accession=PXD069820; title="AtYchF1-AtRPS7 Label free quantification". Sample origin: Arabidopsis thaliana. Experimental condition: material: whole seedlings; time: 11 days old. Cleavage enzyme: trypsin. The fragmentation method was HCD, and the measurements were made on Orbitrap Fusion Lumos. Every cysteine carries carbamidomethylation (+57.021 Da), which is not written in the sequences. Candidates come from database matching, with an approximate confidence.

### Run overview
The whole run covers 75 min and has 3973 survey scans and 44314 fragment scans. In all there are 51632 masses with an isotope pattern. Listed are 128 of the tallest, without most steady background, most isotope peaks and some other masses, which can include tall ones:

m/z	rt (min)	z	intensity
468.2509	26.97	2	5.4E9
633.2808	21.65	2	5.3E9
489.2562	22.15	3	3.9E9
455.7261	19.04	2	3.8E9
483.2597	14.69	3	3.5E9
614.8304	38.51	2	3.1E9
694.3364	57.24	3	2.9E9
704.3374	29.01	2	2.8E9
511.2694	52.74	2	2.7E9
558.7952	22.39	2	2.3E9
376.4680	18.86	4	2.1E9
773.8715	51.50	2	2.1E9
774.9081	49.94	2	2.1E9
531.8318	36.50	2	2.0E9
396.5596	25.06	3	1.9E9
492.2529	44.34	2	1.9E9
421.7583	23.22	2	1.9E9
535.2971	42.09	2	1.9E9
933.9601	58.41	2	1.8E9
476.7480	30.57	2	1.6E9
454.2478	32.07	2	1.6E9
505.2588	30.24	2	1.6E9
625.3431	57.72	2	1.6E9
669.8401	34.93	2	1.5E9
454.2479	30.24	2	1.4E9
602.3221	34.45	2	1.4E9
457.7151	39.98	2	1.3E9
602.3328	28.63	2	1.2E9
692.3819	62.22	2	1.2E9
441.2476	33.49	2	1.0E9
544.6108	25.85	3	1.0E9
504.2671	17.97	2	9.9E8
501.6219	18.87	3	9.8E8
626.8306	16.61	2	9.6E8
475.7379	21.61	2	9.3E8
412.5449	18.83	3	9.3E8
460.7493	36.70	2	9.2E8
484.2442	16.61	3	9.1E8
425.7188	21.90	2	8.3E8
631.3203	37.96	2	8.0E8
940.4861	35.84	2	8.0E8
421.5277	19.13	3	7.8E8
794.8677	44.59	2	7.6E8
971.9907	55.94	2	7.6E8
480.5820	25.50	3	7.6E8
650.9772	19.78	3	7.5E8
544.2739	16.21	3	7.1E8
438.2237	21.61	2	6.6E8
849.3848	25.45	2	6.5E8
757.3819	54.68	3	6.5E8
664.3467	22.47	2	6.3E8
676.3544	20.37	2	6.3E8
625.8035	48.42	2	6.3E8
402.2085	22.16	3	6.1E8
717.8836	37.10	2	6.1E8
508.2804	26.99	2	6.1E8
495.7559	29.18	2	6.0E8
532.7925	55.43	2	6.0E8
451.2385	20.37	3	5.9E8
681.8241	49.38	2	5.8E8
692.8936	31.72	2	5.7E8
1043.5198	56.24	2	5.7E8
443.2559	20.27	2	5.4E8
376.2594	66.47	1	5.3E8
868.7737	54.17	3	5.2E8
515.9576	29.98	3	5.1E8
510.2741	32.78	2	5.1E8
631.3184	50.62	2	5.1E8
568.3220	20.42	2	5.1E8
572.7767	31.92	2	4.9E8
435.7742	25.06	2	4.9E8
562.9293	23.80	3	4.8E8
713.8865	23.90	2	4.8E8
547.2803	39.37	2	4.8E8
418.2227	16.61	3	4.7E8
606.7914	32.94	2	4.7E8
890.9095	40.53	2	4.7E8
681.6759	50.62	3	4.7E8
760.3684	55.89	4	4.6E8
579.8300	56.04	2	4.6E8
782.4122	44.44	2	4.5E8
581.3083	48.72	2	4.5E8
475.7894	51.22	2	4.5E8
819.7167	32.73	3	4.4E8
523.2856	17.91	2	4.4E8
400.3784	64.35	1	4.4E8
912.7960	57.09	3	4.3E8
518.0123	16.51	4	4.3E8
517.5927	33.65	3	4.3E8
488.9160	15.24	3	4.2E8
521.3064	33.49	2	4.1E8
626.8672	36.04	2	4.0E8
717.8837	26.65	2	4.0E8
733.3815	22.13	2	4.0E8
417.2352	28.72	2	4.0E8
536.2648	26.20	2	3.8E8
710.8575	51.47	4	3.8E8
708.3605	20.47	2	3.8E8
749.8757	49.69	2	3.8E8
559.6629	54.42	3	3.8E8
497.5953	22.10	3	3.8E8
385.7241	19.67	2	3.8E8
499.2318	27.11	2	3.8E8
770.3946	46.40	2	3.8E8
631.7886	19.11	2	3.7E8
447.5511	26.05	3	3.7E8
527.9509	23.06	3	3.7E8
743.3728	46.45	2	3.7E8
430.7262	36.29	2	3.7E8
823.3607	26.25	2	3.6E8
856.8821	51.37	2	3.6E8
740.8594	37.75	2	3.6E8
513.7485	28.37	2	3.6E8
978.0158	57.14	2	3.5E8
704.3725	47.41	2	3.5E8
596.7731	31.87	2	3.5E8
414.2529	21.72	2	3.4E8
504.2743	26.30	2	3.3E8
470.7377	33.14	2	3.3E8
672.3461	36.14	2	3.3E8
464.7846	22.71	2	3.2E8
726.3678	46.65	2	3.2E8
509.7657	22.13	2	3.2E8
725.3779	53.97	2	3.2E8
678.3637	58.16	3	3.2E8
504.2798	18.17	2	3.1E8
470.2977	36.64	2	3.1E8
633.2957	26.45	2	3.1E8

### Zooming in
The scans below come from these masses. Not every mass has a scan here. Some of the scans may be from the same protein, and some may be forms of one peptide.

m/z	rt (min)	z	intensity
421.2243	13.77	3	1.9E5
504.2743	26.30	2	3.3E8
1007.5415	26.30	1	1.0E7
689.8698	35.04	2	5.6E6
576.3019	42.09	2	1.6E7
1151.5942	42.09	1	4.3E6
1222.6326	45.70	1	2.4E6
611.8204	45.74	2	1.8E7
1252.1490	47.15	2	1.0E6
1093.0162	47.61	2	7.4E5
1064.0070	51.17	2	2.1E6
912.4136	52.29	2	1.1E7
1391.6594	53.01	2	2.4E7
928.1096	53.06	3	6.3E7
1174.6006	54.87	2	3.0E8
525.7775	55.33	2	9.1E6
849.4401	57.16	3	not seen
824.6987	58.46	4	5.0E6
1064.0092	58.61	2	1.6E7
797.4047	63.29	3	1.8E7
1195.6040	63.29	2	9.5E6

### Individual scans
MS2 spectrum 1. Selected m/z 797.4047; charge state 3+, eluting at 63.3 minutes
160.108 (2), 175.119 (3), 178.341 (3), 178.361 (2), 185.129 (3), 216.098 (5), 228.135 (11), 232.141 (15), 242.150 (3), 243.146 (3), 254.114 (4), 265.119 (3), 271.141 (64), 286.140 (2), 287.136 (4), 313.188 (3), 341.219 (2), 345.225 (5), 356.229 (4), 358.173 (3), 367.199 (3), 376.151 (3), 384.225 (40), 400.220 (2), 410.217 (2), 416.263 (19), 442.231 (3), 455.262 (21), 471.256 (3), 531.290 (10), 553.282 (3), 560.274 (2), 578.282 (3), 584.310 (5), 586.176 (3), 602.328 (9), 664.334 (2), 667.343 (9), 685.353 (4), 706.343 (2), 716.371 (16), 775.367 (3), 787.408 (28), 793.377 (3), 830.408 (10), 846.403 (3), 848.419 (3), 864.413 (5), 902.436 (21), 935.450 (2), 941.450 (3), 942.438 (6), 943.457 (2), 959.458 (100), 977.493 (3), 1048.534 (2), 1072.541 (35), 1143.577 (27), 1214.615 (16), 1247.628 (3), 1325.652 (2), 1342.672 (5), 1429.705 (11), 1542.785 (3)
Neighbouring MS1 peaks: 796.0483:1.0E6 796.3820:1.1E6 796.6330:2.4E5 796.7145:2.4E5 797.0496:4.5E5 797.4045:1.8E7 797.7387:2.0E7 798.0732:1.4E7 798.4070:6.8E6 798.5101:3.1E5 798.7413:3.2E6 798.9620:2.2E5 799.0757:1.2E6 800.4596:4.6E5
Explained peaks: 175.119 y1 +R, 232.141 y2 +G, 345.225 y3 +I, 416.263 y4 +A, 531.290 y5 +D, 602.328 y6 +A, 716.371 y7 +N, 787.408 y8 +A, 902.436 y9 +D, 959.458 y10 +G, 1072.541 y11 +L, 1143.577 y12 +A, 1214.615 y13 +A, 1342.672 y14 +Q, 1429.705 y15 +S, 1542.785 y16 +L, 271.141 b2 +[+43.0058]-VQ, 384.225 b3 +L, 455.262 b4 +A, 584.310 b5 +E, 685.353 b6 +T, 848.419 b7 +Y, 1048.534 b9 +LS, 1247.628 b11 +QA, 941.450 y10-H2O, 942.438 y10-NH3, 1325.652 y14-NH3, 254.114 b2-NH3, 367.199 b3-NH3, 667.343 b6-H2O, 830.408 b7-H2O, 243.146 a2, 356.229 a3, 185.129 LA internal, 216.098 SQ internal, 242.150 QL internal, 265.119 TY internal, 286.140 LGD internal, 287.136 SQA internal, 313.188 QLA internal, 358.173 SQAA internal, 400.220 LSQA internal, 442.231 QLAE internal
Interpretation: [+43.0058]-VQLAETYLSQAALGDANADAIGR
Probability: 0.85
From: Ribulose bisphosphate carboxylase/oxygenase activase, chloroplastic (RCA, P10896)

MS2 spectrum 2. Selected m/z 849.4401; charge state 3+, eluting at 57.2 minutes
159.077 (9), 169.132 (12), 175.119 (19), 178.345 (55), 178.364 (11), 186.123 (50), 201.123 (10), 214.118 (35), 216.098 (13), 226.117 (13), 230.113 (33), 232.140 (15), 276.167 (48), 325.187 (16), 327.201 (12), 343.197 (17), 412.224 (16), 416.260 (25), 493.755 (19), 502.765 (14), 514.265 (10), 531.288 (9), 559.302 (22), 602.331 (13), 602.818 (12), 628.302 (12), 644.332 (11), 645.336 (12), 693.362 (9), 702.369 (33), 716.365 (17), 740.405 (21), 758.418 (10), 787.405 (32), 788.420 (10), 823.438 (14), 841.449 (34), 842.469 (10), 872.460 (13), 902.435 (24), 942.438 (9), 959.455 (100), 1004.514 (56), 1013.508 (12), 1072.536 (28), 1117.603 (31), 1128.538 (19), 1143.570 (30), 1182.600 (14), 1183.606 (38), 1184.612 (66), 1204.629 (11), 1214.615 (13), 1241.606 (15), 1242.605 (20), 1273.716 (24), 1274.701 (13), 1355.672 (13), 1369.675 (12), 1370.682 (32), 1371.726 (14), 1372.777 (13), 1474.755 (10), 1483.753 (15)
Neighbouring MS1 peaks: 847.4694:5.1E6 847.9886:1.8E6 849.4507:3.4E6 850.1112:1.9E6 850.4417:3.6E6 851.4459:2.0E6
Explained peaks: 175.119 y1 +R, 232.140 y2 +G, 416.260 y4 +AI, 531.288 y5 +D, 602.331 y6 +A, 716.365 y7 +N, 787.405 y8 +A, 902.435 y9 +D, 959.455 y10 +G, 1072.536 y11 +L, 1143.570 y12 +A, 1214.615 y13 +A, 740.405 b6, 841.449 b7 +T, 1004.514 b8 +Y, 502.765 b8^2+, 1117.603 b9 +L, 559.302 b9^2+, 1204.629 b10 +S, 602.818 b10^2+, 702.369 b12^2+ +QA, 1474.755 b13 +A, 514.265 y5-NH3, 942.438 y10-NH3, 823.438 b7-H2O, 412.224 b7-H2O^2+, 493.755 b8-H2O^2+, 693.362 b12-H2O^2+, 201.123 LS internal, 216.098 SQ internal
Interpretation: [+43.0058]-RVQLAETYLSQAALGDANADAIGR
Probability: 0.45
From: Ribulose bisphosphate carboxylase/oxygenase activase, chloroplastic (RCA, P10896), if the peptide is right

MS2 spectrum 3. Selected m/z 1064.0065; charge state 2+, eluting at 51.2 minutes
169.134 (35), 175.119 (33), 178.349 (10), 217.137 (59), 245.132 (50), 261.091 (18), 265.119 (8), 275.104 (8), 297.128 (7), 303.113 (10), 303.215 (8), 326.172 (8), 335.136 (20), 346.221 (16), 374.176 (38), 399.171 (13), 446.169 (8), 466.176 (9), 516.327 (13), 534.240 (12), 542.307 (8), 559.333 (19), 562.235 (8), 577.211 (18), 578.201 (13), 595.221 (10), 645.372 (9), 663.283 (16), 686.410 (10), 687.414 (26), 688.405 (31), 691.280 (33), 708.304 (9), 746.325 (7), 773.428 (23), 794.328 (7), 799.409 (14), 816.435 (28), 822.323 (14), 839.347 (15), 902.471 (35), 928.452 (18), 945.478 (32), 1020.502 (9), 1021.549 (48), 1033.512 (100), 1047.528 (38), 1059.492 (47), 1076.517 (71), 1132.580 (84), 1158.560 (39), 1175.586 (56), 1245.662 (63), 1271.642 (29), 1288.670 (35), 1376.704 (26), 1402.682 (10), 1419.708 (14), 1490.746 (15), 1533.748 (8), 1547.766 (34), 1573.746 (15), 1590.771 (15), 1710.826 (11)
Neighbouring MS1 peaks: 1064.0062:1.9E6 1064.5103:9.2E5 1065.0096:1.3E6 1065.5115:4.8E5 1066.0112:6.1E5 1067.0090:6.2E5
Explained peaks: 175.119 y1 +R, 346.221 y2 +K[+43.0058], 559.333 y4 +NV, 816.435 y6 +QE, 945.478 y7 +E, 1076.517 y8 +M, 1175.586 y9 +V, 1288.670 y10 +L, 1419.708 y11 +M, 1533.748 y12 +N, 1590.771 y13 +G, 245.132 b2 +LM, 374.176 b3 +E, 708.304 b6 +YGN, 839.347 b7 +M, 542.307 y4-NH3, 799.409 y6-NH3, 928.452 y7-NH3, 1059.492 y8-NH3, 1158.560 y9-NH3, 1271.642 y10-NH3, 1402.682 y11-NH3, 1573.746 y13-NH3, 691.280 b6-NH3, 822.323 b7-NH3, 217.137 a2, 261.091 ME internal, 303.113 GNM internal, 335.136 YGN internal, 466.176 YGNM internal
Interpretation: LMEYGNMLVMEQENVK[+43.0058]R
Probability: 0.85
From: Ribulose bisphosphate carboxylase/oxygenase activase, chloroplastic (RCA, P10896)

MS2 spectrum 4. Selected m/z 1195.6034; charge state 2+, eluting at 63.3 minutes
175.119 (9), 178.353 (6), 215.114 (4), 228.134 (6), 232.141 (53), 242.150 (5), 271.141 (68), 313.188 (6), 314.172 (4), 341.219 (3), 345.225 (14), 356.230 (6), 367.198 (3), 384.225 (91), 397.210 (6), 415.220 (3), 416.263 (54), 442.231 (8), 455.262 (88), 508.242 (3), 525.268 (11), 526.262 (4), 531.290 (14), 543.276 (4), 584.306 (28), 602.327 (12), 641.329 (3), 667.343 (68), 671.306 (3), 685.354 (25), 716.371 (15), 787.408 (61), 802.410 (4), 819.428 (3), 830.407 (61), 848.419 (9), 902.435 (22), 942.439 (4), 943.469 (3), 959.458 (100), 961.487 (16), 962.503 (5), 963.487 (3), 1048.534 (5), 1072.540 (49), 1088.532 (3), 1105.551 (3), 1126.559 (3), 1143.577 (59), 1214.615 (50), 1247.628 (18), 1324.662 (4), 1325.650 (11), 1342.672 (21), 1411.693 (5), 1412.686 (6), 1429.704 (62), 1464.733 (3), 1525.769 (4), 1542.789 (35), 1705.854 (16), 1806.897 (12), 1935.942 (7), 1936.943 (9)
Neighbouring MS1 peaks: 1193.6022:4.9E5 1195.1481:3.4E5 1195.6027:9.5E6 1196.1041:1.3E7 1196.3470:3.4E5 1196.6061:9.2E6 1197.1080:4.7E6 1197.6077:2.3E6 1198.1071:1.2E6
Same neutral mass as scan 1, at another charge and at about the same time. The peaks in common include scan 1's y9, y10, y11, y12, y13, y14, y15 and y16.
Explained peaks: 175.119 y1 +R, 232.141 y2 +G, 345.225 y3 +I, 416.263 y4 +A, 531.290 y5 +D, 602.327 y6 +A, 716.371 y7 +N, 787.408 y8 +A, 902.435 y9 +D, 959.458 y10 +G, 1072.540 y11 +L, 1143.577 y12 +A, 1214.615 y13 +A, 1342.672 y14 +Q, 1429.704 y15 +S, 1542.789 y16 +L, 1705.854 y17 +Y, 1806.897 y18 +T, 1935.942 y19 +E, 271.141 b2 +[+43.0058]-VQ, 384.225 b3 +L, 455.262 b4 +A, 584.306 b5 +E, 685.354 b6 +T, 848.419 b7 +Y, 1048.534 b9 +LS, 1247.628 b11 +QA, 215.114 y2-NH3, 1126.559 y12-NH3, 1324.662 y14-H2O, 1325.650 y14-NH3, 1411.693 y15-H2O, 1412.686 y15-NH3, 1525.769 y16-NH3, 367.198 b3-NH3, 667.343 b6-H2O, 830.407 b7-H2O, 356.230 a3, 242.150 QL internal, 313.188 QLA internal, 314.172 LAE internal, 415.220 LAET internal, 442.231 QLAE internal, 1936.943 y19 isotope
Interpretation: [+43.0058]-VQLAETYLSQAALGDANADAIGR
Probability: 0.90
From: Ribulose bisphosphate carboxylase/oxygenase activase, chloroplastic (RCA, P10896)

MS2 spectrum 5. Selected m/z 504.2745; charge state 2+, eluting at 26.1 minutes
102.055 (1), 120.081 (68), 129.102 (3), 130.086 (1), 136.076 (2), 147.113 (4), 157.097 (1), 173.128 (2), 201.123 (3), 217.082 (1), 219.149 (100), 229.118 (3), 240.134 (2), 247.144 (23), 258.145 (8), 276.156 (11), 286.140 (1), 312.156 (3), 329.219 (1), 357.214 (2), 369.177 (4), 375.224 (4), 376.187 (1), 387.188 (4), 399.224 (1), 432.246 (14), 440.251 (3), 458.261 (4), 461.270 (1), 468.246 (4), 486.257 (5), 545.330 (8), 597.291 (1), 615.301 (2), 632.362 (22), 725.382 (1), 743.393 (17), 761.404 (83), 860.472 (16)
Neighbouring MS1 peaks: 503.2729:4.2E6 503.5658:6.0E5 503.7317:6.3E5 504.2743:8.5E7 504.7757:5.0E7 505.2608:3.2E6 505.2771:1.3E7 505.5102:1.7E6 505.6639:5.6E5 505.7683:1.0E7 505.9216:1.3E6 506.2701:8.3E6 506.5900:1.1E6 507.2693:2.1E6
Explained peaks: 147.113 y1 +K, 276.156 y2 +E, 375.224 y3 +V, 432.246 y4 +G, 545.330 y5 +L, 632.362 y6 +S, 761.404 y7 +E, 860.472 y8 +V, 247.144 b2 +FV, 376.187 b3 +E, 129.102 y1-H2O, 130.086 y1-NH3, 258.145 y2-H2O, 357.214 y3-H2O, 743.393 y7-H2O, 219.149 a2, 157.097 GV internal, 173.128 SL-CO internal, 201.123 SL internal, 217.082 ES internal, 229.118 VE internal, 286.140 GVE internal, 387.188 ESLG internal, 399.224 LGVE internal, 102.055 imm E, 120.081 imm F
Interpretation: FVESLGVEK
Probability: 0.99
From: Ribulose bisphosphate carboxylase/oxygenase activase, chloroplastic (RCA, P10896)

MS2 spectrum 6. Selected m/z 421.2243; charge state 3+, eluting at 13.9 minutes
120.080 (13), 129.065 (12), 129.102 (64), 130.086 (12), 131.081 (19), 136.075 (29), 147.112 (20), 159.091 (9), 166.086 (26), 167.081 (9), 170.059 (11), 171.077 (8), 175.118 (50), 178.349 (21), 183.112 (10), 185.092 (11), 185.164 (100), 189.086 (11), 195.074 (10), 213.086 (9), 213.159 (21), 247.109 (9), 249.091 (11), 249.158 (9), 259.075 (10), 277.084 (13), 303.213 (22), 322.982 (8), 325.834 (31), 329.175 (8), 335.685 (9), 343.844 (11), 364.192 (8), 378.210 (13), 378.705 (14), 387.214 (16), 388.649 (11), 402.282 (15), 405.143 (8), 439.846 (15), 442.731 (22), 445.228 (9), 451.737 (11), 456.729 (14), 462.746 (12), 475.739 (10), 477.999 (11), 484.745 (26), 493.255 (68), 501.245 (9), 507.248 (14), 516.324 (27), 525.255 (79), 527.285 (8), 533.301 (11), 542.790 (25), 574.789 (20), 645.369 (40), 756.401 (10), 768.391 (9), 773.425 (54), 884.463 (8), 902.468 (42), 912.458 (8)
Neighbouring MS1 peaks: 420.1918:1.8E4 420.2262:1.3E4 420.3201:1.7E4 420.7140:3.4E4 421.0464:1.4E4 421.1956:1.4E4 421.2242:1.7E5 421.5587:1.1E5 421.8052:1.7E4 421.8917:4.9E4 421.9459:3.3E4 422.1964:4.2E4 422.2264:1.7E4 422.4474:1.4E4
Explained peaks: 175.118 y1 +R, 303.213 y2 +K, 402.282 y3 +V, 516.324 y4 +N, 645.369 y5 +E, 773.425 y6 +Q, 387.214 y6^2+, 902.468 y7 +E, 451.737 y7^2+, 525.255 y8^2+ +M[+15.9949], 574.789 y9^2+ +V, 213.159 b2 +LV, 756.401 y6-NH3, 378.210 y6-H2O^2+, 378.705 y6-NH3^2+, 884.463 y7-H2O, 442.731 y7-H2O^2+, 493.255 y8-CH4SO^2+, 542.790 y9-CH4SO^2+, 185.164 a2, 247.109 VM[+15.9949] internal, 249.091 M[+15.9949]E-CO internal, 259.075 M[+15.9949]E-H2O internal, 277.084 M[+15.9949]E internal, 405.143 M[+15.9949]EQ internal
Interpretation: LVM[+15.9949]EQENVKR
Probability: 0.99
From: Ribulose bisphosphate carboxylase/oxygenase activase, chloroplastic (RCA, P10896)

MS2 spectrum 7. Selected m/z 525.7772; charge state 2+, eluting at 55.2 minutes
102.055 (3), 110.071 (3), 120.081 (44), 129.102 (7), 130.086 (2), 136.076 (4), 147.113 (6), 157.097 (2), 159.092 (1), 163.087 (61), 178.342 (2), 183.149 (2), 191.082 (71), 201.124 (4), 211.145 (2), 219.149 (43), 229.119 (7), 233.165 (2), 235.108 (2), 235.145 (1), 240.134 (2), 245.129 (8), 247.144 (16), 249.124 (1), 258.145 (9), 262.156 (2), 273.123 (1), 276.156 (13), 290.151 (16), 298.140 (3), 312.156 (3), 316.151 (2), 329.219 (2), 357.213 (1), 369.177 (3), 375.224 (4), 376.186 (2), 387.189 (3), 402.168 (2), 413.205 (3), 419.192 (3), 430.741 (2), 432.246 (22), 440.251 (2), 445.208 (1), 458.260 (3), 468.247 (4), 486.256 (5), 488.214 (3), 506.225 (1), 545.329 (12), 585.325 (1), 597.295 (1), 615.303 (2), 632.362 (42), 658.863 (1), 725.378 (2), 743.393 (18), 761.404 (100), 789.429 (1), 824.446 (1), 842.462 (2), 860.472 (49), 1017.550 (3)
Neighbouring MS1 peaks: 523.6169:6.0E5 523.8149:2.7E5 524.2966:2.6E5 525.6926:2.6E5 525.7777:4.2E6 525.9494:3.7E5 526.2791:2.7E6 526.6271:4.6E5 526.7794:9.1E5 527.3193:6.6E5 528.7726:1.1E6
Relative to scan 5, this peptide measures about 43.01 Da heavier. The peaks in common include that scan's y1, y2, y3, y4, y5, y6, y7 and y8. Moved by the same mass: that scan's b2 to 290.151, b3 to 419.192.
Explained peaks: 147.113 y1 +K, 276.156 y2 +E, 375.224 y3 +V, 432.246 y4 +G, 545.329 y5 +L, 632.362 y6 +S, 761.404 y7 +E, 860.472 y8 +V, 430.741 y8^2+, 191.082 b1 +[+43.0058]-F, 290.151 b2 +V, 419.192 b3 +E, 506.225 b4 +S, 129.102 y1-H2O, 130.086 y1-NH3, 258.145 y2-H2O, 357.213 y3-H2O, 743.393 y7-H2O, 842.462 y8-H2O, 488.214 b4-H2O, 163.087 a1, 262.156 a2, 157.097 GV internal, 201.124 SL internal, 229.119 VE internal, 298.140 VES-H2O internal, 316.151 VES internal, 387.189 ESLG internal, 102.055 imm E, 120.081 imm F
Interpretation: [+43.0058]-FVESLGVEK
Probability: 0.85
From: Ribulose bisphosphate carboxylase/oxygenase activase, chloroplastic (RCA, P10896)

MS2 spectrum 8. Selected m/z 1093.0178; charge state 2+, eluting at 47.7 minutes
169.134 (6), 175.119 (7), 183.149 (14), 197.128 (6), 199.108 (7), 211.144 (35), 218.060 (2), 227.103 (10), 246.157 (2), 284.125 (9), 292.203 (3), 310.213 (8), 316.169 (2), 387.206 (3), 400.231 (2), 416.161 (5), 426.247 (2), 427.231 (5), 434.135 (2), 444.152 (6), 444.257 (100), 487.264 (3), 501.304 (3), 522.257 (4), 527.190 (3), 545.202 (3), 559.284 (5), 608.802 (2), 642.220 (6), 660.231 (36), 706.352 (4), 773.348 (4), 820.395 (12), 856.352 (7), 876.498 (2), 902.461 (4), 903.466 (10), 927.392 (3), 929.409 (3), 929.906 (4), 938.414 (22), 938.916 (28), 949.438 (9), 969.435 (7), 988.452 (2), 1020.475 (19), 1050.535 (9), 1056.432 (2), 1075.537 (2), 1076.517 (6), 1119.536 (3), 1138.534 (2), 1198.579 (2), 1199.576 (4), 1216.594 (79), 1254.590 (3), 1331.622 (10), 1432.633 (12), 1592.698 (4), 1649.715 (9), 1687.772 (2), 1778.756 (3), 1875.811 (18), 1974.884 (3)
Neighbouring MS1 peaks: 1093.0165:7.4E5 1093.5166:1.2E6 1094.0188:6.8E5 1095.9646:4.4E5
Explained peaks: 175.119 y1 +R, 246.157 y2 +A, 444.257 y4 +PT, 559.284 y5 +D, 706.352 y6 +F, 820.395 y7 +N, 949.438 y8 +E, 1020.475 y9 +A, 1119.536 y10 +V, 1216.594 y11 +P, 608.802 y11^2+, 1331.622 y12 +D, 1592.698 y14 +CT, 1649.715 y15 +G, 1778.756 y16 +E, 1875.811 y17 +P, 938.414 y17^2+, 1974.884 y18 +V, 211.144 b2 +LP, 310.213 b3 +V, 969.435 b9, 426.247 y4-H2O, 427.231 y4-NH3, 1198.579 y11-H2O, 1199.576 y11-NH3, 929.409 y17-H2O^2+, 929.906 y17-NH3^2+, 292.203 b3-H2O, 183.149 a2, 169.134 PV-CO internal, 197.128 PV internal, 199.108 PT internal, 218.060 GC internal, 227.103 PE internal, 284.125 PEG internal, 434.135 GCTD internal, 444.152 PEGC internal, 545.202 PEGCT internal, 660.231 PEGCTD internal, 938.916 y17^2+ isotope
Interpretation: LPVPEGCTDPVAENFDPTAR
Probability: 0.99
From: Ribulose bisphosphate carboxylase/oxygenase activase, chloroplastic (RCA, P10896)

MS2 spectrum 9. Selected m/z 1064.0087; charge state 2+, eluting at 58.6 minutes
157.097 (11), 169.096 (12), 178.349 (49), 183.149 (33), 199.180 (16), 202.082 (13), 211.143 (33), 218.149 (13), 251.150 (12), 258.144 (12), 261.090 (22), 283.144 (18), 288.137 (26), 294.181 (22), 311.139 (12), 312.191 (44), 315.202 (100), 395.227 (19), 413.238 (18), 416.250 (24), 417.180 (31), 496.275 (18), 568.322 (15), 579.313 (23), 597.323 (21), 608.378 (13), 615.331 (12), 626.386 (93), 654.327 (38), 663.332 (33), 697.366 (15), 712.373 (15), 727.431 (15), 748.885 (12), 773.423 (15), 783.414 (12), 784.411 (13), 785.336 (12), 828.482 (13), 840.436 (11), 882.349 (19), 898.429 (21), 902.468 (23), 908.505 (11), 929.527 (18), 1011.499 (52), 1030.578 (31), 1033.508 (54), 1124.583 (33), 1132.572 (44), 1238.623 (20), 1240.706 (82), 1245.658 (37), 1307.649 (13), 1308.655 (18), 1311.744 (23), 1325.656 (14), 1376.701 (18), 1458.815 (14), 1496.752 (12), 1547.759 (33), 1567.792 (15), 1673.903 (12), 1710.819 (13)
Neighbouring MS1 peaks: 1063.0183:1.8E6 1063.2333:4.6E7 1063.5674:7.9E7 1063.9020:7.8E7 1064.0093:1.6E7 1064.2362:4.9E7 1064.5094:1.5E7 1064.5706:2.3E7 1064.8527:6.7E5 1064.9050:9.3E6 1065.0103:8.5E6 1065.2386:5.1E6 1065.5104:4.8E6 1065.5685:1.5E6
Explained peaks: 773.423 y6, 902.468 y7 +E, 1033.508 y8 +M, 1132.572 y9 +V, 1245.658 y10 +L, 1376.701 y11 +M, 1547.759 y13 +GN, 1710.819 y14 +Y, 157.097 b1 +[+43.0058]-L, 288.137 b2 +M, 417.180 b3 +E, 882.349 b7
Interpretation: [+43.0058]-LMEYGNMLVMEQENVKR
Probability: 0.80
From: Ribulose bisphosphate carboxylase/oxygenase activase, chloroplastic (RCA, P10896), if the peptide is right

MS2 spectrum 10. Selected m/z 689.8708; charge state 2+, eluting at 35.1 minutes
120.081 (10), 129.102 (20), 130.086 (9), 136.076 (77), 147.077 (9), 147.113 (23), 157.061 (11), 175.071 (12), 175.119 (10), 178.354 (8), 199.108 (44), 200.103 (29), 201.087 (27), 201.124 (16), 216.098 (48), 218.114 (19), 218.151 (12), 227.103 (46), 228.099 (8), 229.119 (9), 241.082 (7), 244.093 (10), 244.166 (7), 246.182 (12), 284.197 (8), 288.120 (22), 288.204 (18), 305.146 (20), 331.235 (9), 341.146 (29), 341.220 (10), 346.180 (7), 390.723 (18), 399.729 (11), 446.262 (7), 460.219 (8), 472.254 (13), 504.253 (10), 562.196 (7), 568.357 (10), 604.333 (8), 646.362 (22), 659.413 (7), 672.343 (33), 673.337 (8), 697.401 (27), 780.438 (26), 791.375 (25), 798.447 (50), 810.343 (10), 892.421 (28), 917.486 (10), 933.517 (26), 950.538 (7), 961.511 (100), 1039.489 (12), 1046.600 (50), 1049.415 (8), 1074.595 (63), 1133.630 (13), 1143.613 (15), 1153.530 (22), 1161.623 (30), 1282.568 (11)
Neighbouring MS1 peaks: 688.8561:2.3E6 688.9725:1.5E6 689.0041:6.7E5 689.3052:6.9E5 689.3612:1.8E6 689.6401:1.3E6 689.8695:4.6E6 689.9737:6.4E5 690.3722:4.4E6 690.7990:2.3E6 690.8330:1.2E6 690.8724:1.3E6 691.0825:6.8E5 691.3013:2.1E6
Explained peaks: 218.114 y2 +QA, 305.146 y3 +S, 568.357 b5, 697.401 b6 +E, 798.447 b7 +T, 399.729 b7^2+, 961.511 b8 +Y, 1074.595 b9 +L, 1161.623 b10 +S, 200.103 y2-H2O, 201.087 y2-NH3, 288.120 y3-NH3, 780.438 b7-H2O, 390.723 b7-H2O^2+, 472.254 b8-H2O^2+, 1143.613 b10-H2O, 933.517 a8, 1046.600 a9, 1133.630 a10, 201.124 LS internal, 216.098 SQ internal, 341.220 VQL internal, 136.076 imm Y
Interpretation: RVQLAETYLSQA
Probability: 0.99
From: Ribulose bisphosphate carboxylase/oxygenase activase, chloroplastic (RCA, P10896)

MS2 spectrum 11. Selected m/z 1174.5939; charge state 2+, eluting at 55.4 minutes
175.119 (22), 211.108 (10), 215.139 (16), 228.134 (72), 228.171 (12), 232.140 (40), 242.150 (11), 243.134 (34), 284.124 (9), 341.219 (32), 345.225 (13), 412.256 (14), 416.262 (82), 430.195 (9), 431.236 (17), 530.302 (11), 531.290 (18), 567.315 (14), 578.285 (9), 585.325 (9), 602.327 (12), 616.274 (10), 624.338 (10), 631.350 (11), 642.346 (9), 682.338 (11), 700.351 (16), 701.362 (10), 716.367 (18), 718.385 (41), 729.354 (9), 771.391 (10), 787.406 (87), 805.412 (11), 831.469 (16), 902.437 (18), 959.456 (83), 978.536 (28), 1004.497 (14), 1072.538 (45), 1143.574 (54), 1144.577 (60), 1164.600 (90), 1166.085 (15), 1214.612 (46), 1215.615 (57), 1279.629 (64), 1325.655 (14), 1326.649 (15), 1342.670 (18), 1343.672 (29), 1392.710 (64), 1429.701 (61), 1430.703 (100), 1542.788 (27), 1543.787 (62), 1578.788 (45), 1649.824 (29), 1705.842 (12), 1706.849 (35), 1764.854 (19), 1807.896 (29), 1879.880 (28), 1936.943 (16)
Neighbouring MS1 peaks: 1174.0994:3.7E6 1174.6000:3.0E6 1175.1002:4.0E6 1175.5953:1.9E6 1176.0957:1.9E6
Relative to scan 4, this peptide measures about 42.02 Da lighter. Recurring here: scan 4's y6, y7, y8, y9, y10, y11, y12 and y13.
Explained peaks: 175.119 y1 +R, 232.140 y2 +G, 345.225 y3 +I, 416.262 y4 +A, 531.290 y5 +D, 602.327 y6 +A, 716.367 y7 +N, 787.406 y8 +A, 902.437 y9 +D, 959.456 y10 +G, 1072.538 y11 +L, 1143.574 y12 +A, 1214.612 y13 +A, 1343.672 y14 +Q[+0.9840], 1430.703 y15 +S, 1543.787 y16 +L, 1706.849 y17 +Y, 1807.896 y18 +T, 1936.943 y19 +E, 1004.497 y20^2+ +A, 228.134 b2 +VQ, 341.219 b3 +L, 412.256 b4 +A, 642.346 b6 +ET, 805.412 b7 +Y, 1325.655 y14-H2O, 211.108 b2-NH3, 624.338 b6-H2O, 1166.085 precursor-NH3^2+, 242.150 QL internal, 1144.577 y12 isotope, 1215.615 y13 isotope, 1326.649 y14-H2O isotope
Interpretation: VQLAETYLSQ[+0.9840]AALGDANADAIGR
Probability: 0.55
Competing matches: VQLAETYLSQAALGDANADAIGR picked at isotope +1 (0.15)
From: Ribulose bisphosphate carboxylase/oxygenase activase, chloroplastic (RCA, P10896), if the peptide is right

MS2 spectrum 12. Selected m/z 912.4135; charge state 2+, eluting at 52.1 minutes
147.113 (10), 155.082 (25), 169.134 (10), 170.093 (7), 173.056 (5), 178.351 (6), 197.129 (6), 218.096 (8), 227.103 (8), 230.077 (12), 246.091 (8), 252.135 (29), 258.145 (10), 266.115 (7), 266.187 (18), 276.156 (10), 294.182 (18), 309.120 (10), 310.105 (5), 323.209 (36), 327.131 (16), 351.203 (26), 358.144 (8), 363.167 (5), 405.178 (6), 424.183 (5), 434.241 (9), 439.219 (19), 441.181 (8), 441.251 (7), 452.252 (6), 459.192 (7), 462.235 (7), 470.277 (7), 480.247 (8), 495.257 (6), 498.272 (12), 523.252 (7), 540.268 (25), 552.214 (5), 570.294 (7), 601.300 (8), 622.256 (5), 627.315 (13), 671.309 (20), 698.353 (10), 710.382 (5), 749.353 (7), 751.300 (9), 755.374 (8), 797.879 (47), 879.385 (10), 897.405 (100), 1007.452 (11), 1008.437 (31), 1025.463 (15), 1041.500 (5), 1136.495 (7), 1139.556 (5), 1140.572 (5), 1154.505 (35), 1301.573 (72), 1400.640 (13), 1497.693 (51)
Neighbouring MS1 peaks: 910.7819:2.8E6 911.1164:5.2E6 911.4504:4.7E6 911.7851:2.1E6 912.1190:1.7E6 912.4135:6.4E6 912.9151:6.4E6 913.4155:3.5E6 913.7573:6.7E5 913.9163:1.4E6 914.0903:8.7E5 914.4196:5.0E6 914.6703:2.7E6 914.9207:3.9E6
Explained peaks: 147.113 y1 +K, 276.156 y2 +E, 439.219 y3 +Y, 540.268 y4 +T, 671.309 y5 +M, 897.405 y7 +PE, 1025.463 y8 +Q, 1154.505 y9 +E, 1301.573 y10 +F, 1400.640 y11 +V, 1497.693 y12 +P, 749.353 y12^2+, 797.879 y13^2+ +P, 173.056 b1 +[+43.0058]-E, 230.077 b2 +G, 327.131 b3 +P, 424.183 b4 +P, 523.252 b5 +V, 258.145 y2-H2O, 1008.437 y8-NH3, 309.120 b3-H2O, 1007.452 b9-NH3, 1136.495 b10-NH3, 495.257 a5, 155.082 GP internal, 169.134 PV-CO internal, 197.129 PV internal, 227.103 PE internal, 252.135 GPP internal, 294.182 PPV internal, 351.203 GPPV internal, 358.144 PEM internal, 405.178 FEQ internal, 441.251 PPVF internal, 459.192 PEMT internal, 570.294 PPVFE internal, 601.300 PVFEQ internal, 622.256 PEMTY internal, 698.353 PPVFEQ internal, 751.300 PEMTYE internal
Interpretation: [+43.0058]-EGPPVFEQPEMTYEK
Probability: 0.90
From: Ribulose bisphosphate carboxylase/oxygenase activase, chloroplastic (RCA, P10896)

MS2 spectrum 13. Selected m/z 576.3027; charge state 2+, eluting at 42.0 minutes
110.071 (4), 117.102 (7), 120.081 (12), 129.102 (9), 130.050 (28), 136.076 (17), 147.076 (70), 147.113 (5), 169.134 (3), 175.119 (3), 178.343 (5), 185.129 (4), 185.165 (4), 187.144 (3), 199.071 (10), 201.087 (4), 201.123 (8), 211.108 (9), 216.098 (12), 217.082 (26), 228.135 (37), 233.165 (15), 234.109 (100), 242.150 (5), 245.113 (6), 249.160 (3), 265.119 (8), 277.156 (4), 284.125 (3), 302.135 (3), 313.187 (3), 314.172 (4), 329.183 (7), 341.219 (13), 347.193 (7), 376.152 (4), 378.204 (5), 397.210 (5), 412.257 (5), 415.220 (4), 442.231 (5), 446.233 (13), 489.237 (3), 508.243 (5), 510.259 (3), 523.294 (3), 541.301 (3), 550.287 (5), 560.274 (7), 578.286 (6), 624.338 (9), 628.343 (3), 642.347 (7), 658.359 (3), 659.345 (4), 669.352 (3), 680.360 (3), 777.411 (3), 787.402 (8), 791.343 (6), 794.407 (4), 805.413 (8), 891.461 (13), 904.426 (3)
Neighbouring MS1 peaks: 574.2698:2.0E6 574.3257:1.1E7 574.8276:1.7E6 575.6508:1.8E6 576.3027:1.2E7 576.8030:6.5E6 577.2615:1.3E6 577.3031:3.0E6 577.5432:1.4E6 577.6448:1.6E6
Explained peaks: 147.076 y1 +Q, 234.109 y2 +S, 347.193 y3 +L, 510.259 y4 +Y, 228.135 b2 +VQ, 341.219 b3 +L, 412.257 b4 +A, 541.301 b5 +E, 642.347 b6 +T, 805.413 b7 +Y, 130.050 y1-NH3, 216.098 y2-H2O, 217.082 y2-NH3, 329.183 y3-H2O, 211.108 b2-NH3, 523.294 b5-H2O, 624.338 b6-H2O, 787.402 b7-H2O, 777.411 a7, 185.129 LA internal, 201.087 AE internal, 201.123 LS internal, 242.150 QL internal, 249.160 YL-CO internal, 265.119 TY internal, 277.156 YL internal, 284.125 AET-H2O internal, 302.135 AET internal, 313.187 QLA internal, 314.172 LAE internal, 378.204 TYL internal, 415.220 LAET internal, 442.231 QLAE internal, 136.076 imm Y
Interpretation: VQLAETYLSQ
Probability: 0.99
From: Ribulose bisphosphate carboxylase/oxygenase activase, chloroplastic (RCA, P10896)

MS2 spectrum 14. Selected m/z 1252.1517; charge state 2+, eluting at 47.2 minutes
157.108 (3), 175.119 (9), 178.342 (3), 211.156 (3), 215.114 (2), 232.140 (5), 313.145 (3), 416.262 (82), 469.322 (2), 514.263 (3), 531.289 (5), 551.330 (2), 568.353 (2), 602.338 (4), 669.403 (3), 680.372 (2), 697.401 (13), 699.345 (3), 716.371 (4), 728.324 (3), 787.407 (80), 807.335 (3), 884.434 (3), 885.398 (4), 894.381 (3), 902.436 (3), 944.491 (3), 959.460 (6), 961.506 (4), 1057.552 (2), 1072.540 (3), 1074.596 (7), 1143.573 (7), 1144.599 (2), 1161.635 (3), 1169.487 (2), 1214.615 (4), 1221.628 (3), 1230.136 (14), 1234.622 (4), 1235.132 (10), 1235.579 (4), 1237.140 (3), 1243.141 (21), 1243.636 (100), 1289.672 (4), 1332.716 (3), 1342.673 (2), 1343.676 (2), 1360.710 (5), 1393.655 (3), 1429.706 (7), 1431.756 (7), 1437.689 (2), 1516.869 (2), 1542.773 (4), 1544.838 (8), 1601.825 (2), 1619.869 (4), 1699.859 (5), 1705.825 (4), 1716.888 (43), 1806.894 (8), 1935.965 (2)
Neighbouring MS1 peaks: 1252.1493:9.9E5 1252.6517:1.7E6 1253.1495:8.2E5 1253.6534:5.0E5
Relative to scan 10, the neutral mass is about 1124.56 Da heavier. Recurring here: scan 10's b5, b6, b8, b9 and b10. Shifted by that mass: scan 10's y2 to 1342.673 (y14 here), y3 to 1429.706 (y15 here).
Explained peaks: 175.119 y1 +R, 232.140 y2 +G, 416.262 y4 +AI, 531.289 y5 +D, 602.338 y6 +A, 716.371 y7 +N, 787.407 y8 +A, 902.436 y9 +D, 959.460 y10 +G, 1072.540 y11 +L, 1143.573 y12 +A, 1214.615 y13 +A, 1342.673 y14 +Q, 1429.706 y15 +S, 1542.773 y16 +L, 1705.825 y17 +Y, 1806.894 y18 +T, 1935.965 y19 +E, 568.353 b5, 697.401 b6 +E, 961.506 b8 +TY, 1074.596 b9 +L, 1161.635 b10 +S, 1289.672 b11 +Q, 1360.710 b12 +A, 1431.756 b13 +A, 1544.838 b14 +L, 1716.888 b16 +GD, 157.108 y1-H2O, 215.114 y2-NH3, 514.263 y5-NH3, 699.345 y7-NH3, 884.434 y9-H2O, 885.398 y9-NH3, 551.330 b5-NH3, 680.372 b6-NH3, 944.491 b8-NH3, 1057.552 b9-NH3, 1144.599 b10-NH3, 1343.676 b12-NH3, 1699.859 b16-NH3, 669.403 a6, 1243.141 precursor-H2O^2+, 1243.636 precursor-NH3^2+
Interpretation: RVQLAETYLSQAALGDANADAIGR
Probability: 0.99
From: Ribulose bisphosphate carboxylase/oxygenase activase, chloroplastic (RCA, P10896)

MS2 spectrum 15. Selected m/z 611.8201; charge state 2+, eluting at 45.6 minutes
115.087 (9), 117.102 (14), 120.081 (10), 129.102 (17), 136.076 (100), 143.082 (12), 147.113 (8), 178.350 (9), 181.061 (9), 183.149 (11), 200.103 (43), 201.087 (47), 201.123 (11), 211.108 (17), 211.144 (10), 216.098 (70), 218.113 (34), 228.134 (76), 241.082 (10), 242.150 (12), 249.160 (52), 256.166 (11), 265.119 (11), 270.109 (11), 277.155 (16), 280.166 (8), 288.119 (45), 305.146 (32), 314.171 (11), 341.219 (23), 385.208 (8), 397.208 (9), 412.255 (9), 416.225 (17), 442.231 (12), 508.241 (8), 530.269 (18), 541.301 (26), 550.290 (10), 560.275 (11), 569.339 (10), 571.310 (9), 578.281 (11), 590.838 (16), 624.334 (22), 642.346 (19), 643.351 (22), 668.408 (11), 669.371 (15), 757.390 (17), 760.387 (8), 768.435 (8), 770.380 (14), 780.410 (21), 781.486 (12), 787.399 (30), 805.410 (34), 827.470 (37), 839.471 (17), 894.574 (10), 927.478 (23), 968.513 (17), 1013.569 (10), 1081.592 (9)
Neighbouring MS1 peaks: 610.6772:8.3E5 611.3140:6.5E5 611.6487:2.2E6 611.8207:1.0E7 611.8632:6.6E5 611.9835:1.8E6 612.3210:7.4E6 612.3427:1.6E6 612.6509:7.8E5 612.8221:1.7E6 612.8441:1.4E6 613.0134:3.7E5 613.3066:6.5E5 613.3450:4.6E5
Relative to scan 13, the neutral mass is about 71.03 Da heavier. Recurring here: that scan's b2, b3, b4, b5, b6 and b7. Moved by the same mass: that scan's y1 to 218.113 (y2 here), y2 to 305.146 (y3 here).
Explained peaks: 218.113 y2 +QA, 305.146 y3 +S, 228.134 b2 +VQ, 341.219 b3 +L, 412.255 b4 +A, 541.301 b5 +E, 642.346 b6 +T, 805.410 b7 +Y, 200.103 y2-H2O, 201.087 y2-NH3, 288.119 y3-NH3, 211.108 b2-NH3, 624.334 b6-H2O, 787.399 b7-H2O, 201.123 LS internal, 216.098 SQ internal, 242.150 QL internal, 249.160 YL-CO internal, 265.119 TY internal, 277.155 YL internal, 314.171 LAE internal, 442.231 QLAE internal, 136.076 imm Y
Interpretation: VQLAETYLSQA
Probability: 0.99
From: Ribulose bisphosphate carboxylase/oxygenase activase, chloroplastic (RCA, P10896)

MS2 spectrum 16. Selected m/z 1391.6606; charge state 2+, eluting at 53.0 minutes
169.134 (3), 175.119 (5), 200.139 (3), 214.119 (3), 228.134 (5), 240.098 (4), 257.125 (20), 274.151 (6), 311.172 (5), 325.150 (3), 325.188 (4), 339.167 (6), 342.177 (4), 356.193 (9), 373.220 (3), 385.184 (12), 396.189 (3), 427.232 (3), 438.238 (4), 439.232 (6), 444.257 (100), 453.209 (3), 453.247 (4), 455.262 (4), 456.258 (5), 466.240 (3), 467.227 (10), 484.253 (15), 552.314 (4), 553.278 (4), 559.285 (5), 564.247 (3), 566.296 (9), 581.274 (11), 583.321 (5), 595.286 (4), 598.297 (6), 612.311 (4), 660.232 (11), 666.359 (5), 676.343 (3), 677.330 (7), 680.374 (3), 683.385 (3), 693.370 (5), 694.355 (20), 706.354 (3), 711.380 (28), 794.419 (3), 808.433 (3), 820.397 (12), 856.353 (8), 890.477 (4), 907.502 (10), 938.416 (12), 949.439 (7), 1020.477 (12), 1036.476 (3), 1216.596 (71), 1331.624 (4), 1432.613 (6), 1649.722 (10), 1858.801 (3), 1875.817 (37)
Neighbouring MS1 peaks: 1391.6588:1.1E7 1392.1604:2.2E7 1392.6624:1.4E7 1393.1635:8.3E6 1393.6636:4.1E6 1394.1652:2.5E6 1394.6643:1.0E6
Compared with scan 8, the neutral mass is about 597.29 Da heavier. Recurring here: scan 8's y7, y8, y9, y11, y12, y15, y17 and y17^2+. Moved by the same mass: scan 8's b2 to 808.433 (b8 here), b3 to 907.502 (b9 here).
Explained peaks: 175.119 y1 +R, 444.257 y4 +PTA, 559.285 y5 +D, 706.354 y6 +F, 820.397 y7 +N, 949.439 y8 +E, 1020.477 y9 +A, 1216.596 y11 +PV, 1331.624 y12 +D, 1649.722 y15 +GCT, 1875.817 y17 +PE, 938.416 y17^2+, 1036.476 y19^2+ +PV, 257.125 b3 +GAQ, 385.184 b4 +Q, 484.253 b5 +V, 598.297 b6 +N, 711.380 b7 +L, 808.433 b8 +P, 907.502 b9 +V, 427.232 y4-NH3, 1858.801 y17-NH3, 240.098 b3-NH3, 466.240 b5-H2O, 467.227 b5-NH3, 581.274 b6-NH3, 693.370 b7-H2O, 694.355 b7-NH3, 890.477 b9-NH3, 456.258 a5, 683.385 a7, 200.139 QV-CO internal, 214.119 VN internal, 228.134 QV internal, 325.188 NLP internal, 342.177 QVN internal, 356.193 QQV internal, 455.262 QVNL internal, 660.232 PEGCTD internal
Interpretation: GAQQVNLPVPEGCTDPVAENFDPTAR
Probability: 0.99
From: Ribulose bisphosphate carboxylase/oxygenase activase, chloroplastic (RCA, P10896)

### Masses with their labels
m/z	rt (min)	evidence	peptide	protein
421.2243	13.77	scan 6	LVM[+15.9949]EQENVKR	RCA
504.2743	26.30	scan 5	FVESLGVEK	RCA
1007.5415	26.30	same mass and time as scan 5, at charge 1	FVESLGVEK	RCA
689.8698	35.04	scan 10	RVQLAETYLSQA	RCA
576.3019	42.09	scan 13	VQLAETYLSQ	RCA
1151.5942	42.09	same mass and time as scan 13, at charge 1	VQLAETYLSQ	RCA
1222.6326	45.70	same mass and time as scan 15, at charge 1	VQLAETYLSQA	RCA
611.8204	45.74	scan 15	VQLAETYLSQA	RCA
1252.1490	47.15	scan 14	RVQLAETYLSQAALGDANADAIGR	RCA
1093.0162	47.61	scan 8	LPVPEGCTDPVAENFDPTAR	RCA
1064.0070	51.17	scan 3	LMEYGNMLVMEQENVK[+43.0058]R	RCA
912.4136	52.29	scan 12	[+43.0058]-EGPPVFEQPEMTYEK	RCA
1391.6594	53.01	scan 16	GAQQVNLPVPEGCTDPVAENFDPTAR	RCA
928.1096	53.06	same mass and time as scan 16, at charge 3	GAQQVNLPVPEGCTDPVAENFDPTAR	RCA
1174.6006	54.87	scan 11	VQLAETYLSQ[+0.9840]AALGDANADAIGR (uncertain)	RCA, if the peptide is right
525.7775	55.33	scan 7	[+43.0058]-FVESLGVEK	RCA
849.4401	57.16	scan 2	[+43.0058]-RVQLAETYLSQAALGDANADAIGR (only a guess)	RCA, if the peptide is right
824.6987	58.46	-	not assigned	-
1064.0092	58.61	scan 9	[+43.0058]-LMEYGNMLVMEQENVKR (uncertain)	RCA, if the peptide is right
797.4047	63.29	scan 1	[+43.0058]-VQLAETYLSQAALGDANADAIGR	RCA
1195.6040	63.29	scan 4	[+43.0058]-VQLAETYLSQAALGDANADAIGR	RCA

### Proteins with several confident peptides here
- Scans 1, 3, 4, 5, 6, 7, 8, 10, 12, 13, 14, 15 and 16: 11 peptides of Ribulose bisphosphate carboxylase/oxygenase activase, chloroplastic (RCA, P10896). These scans cover residues 360-368, 378-432 and 439-464 of its 474 residues. Scans 2, 9 and 11 may belong here too.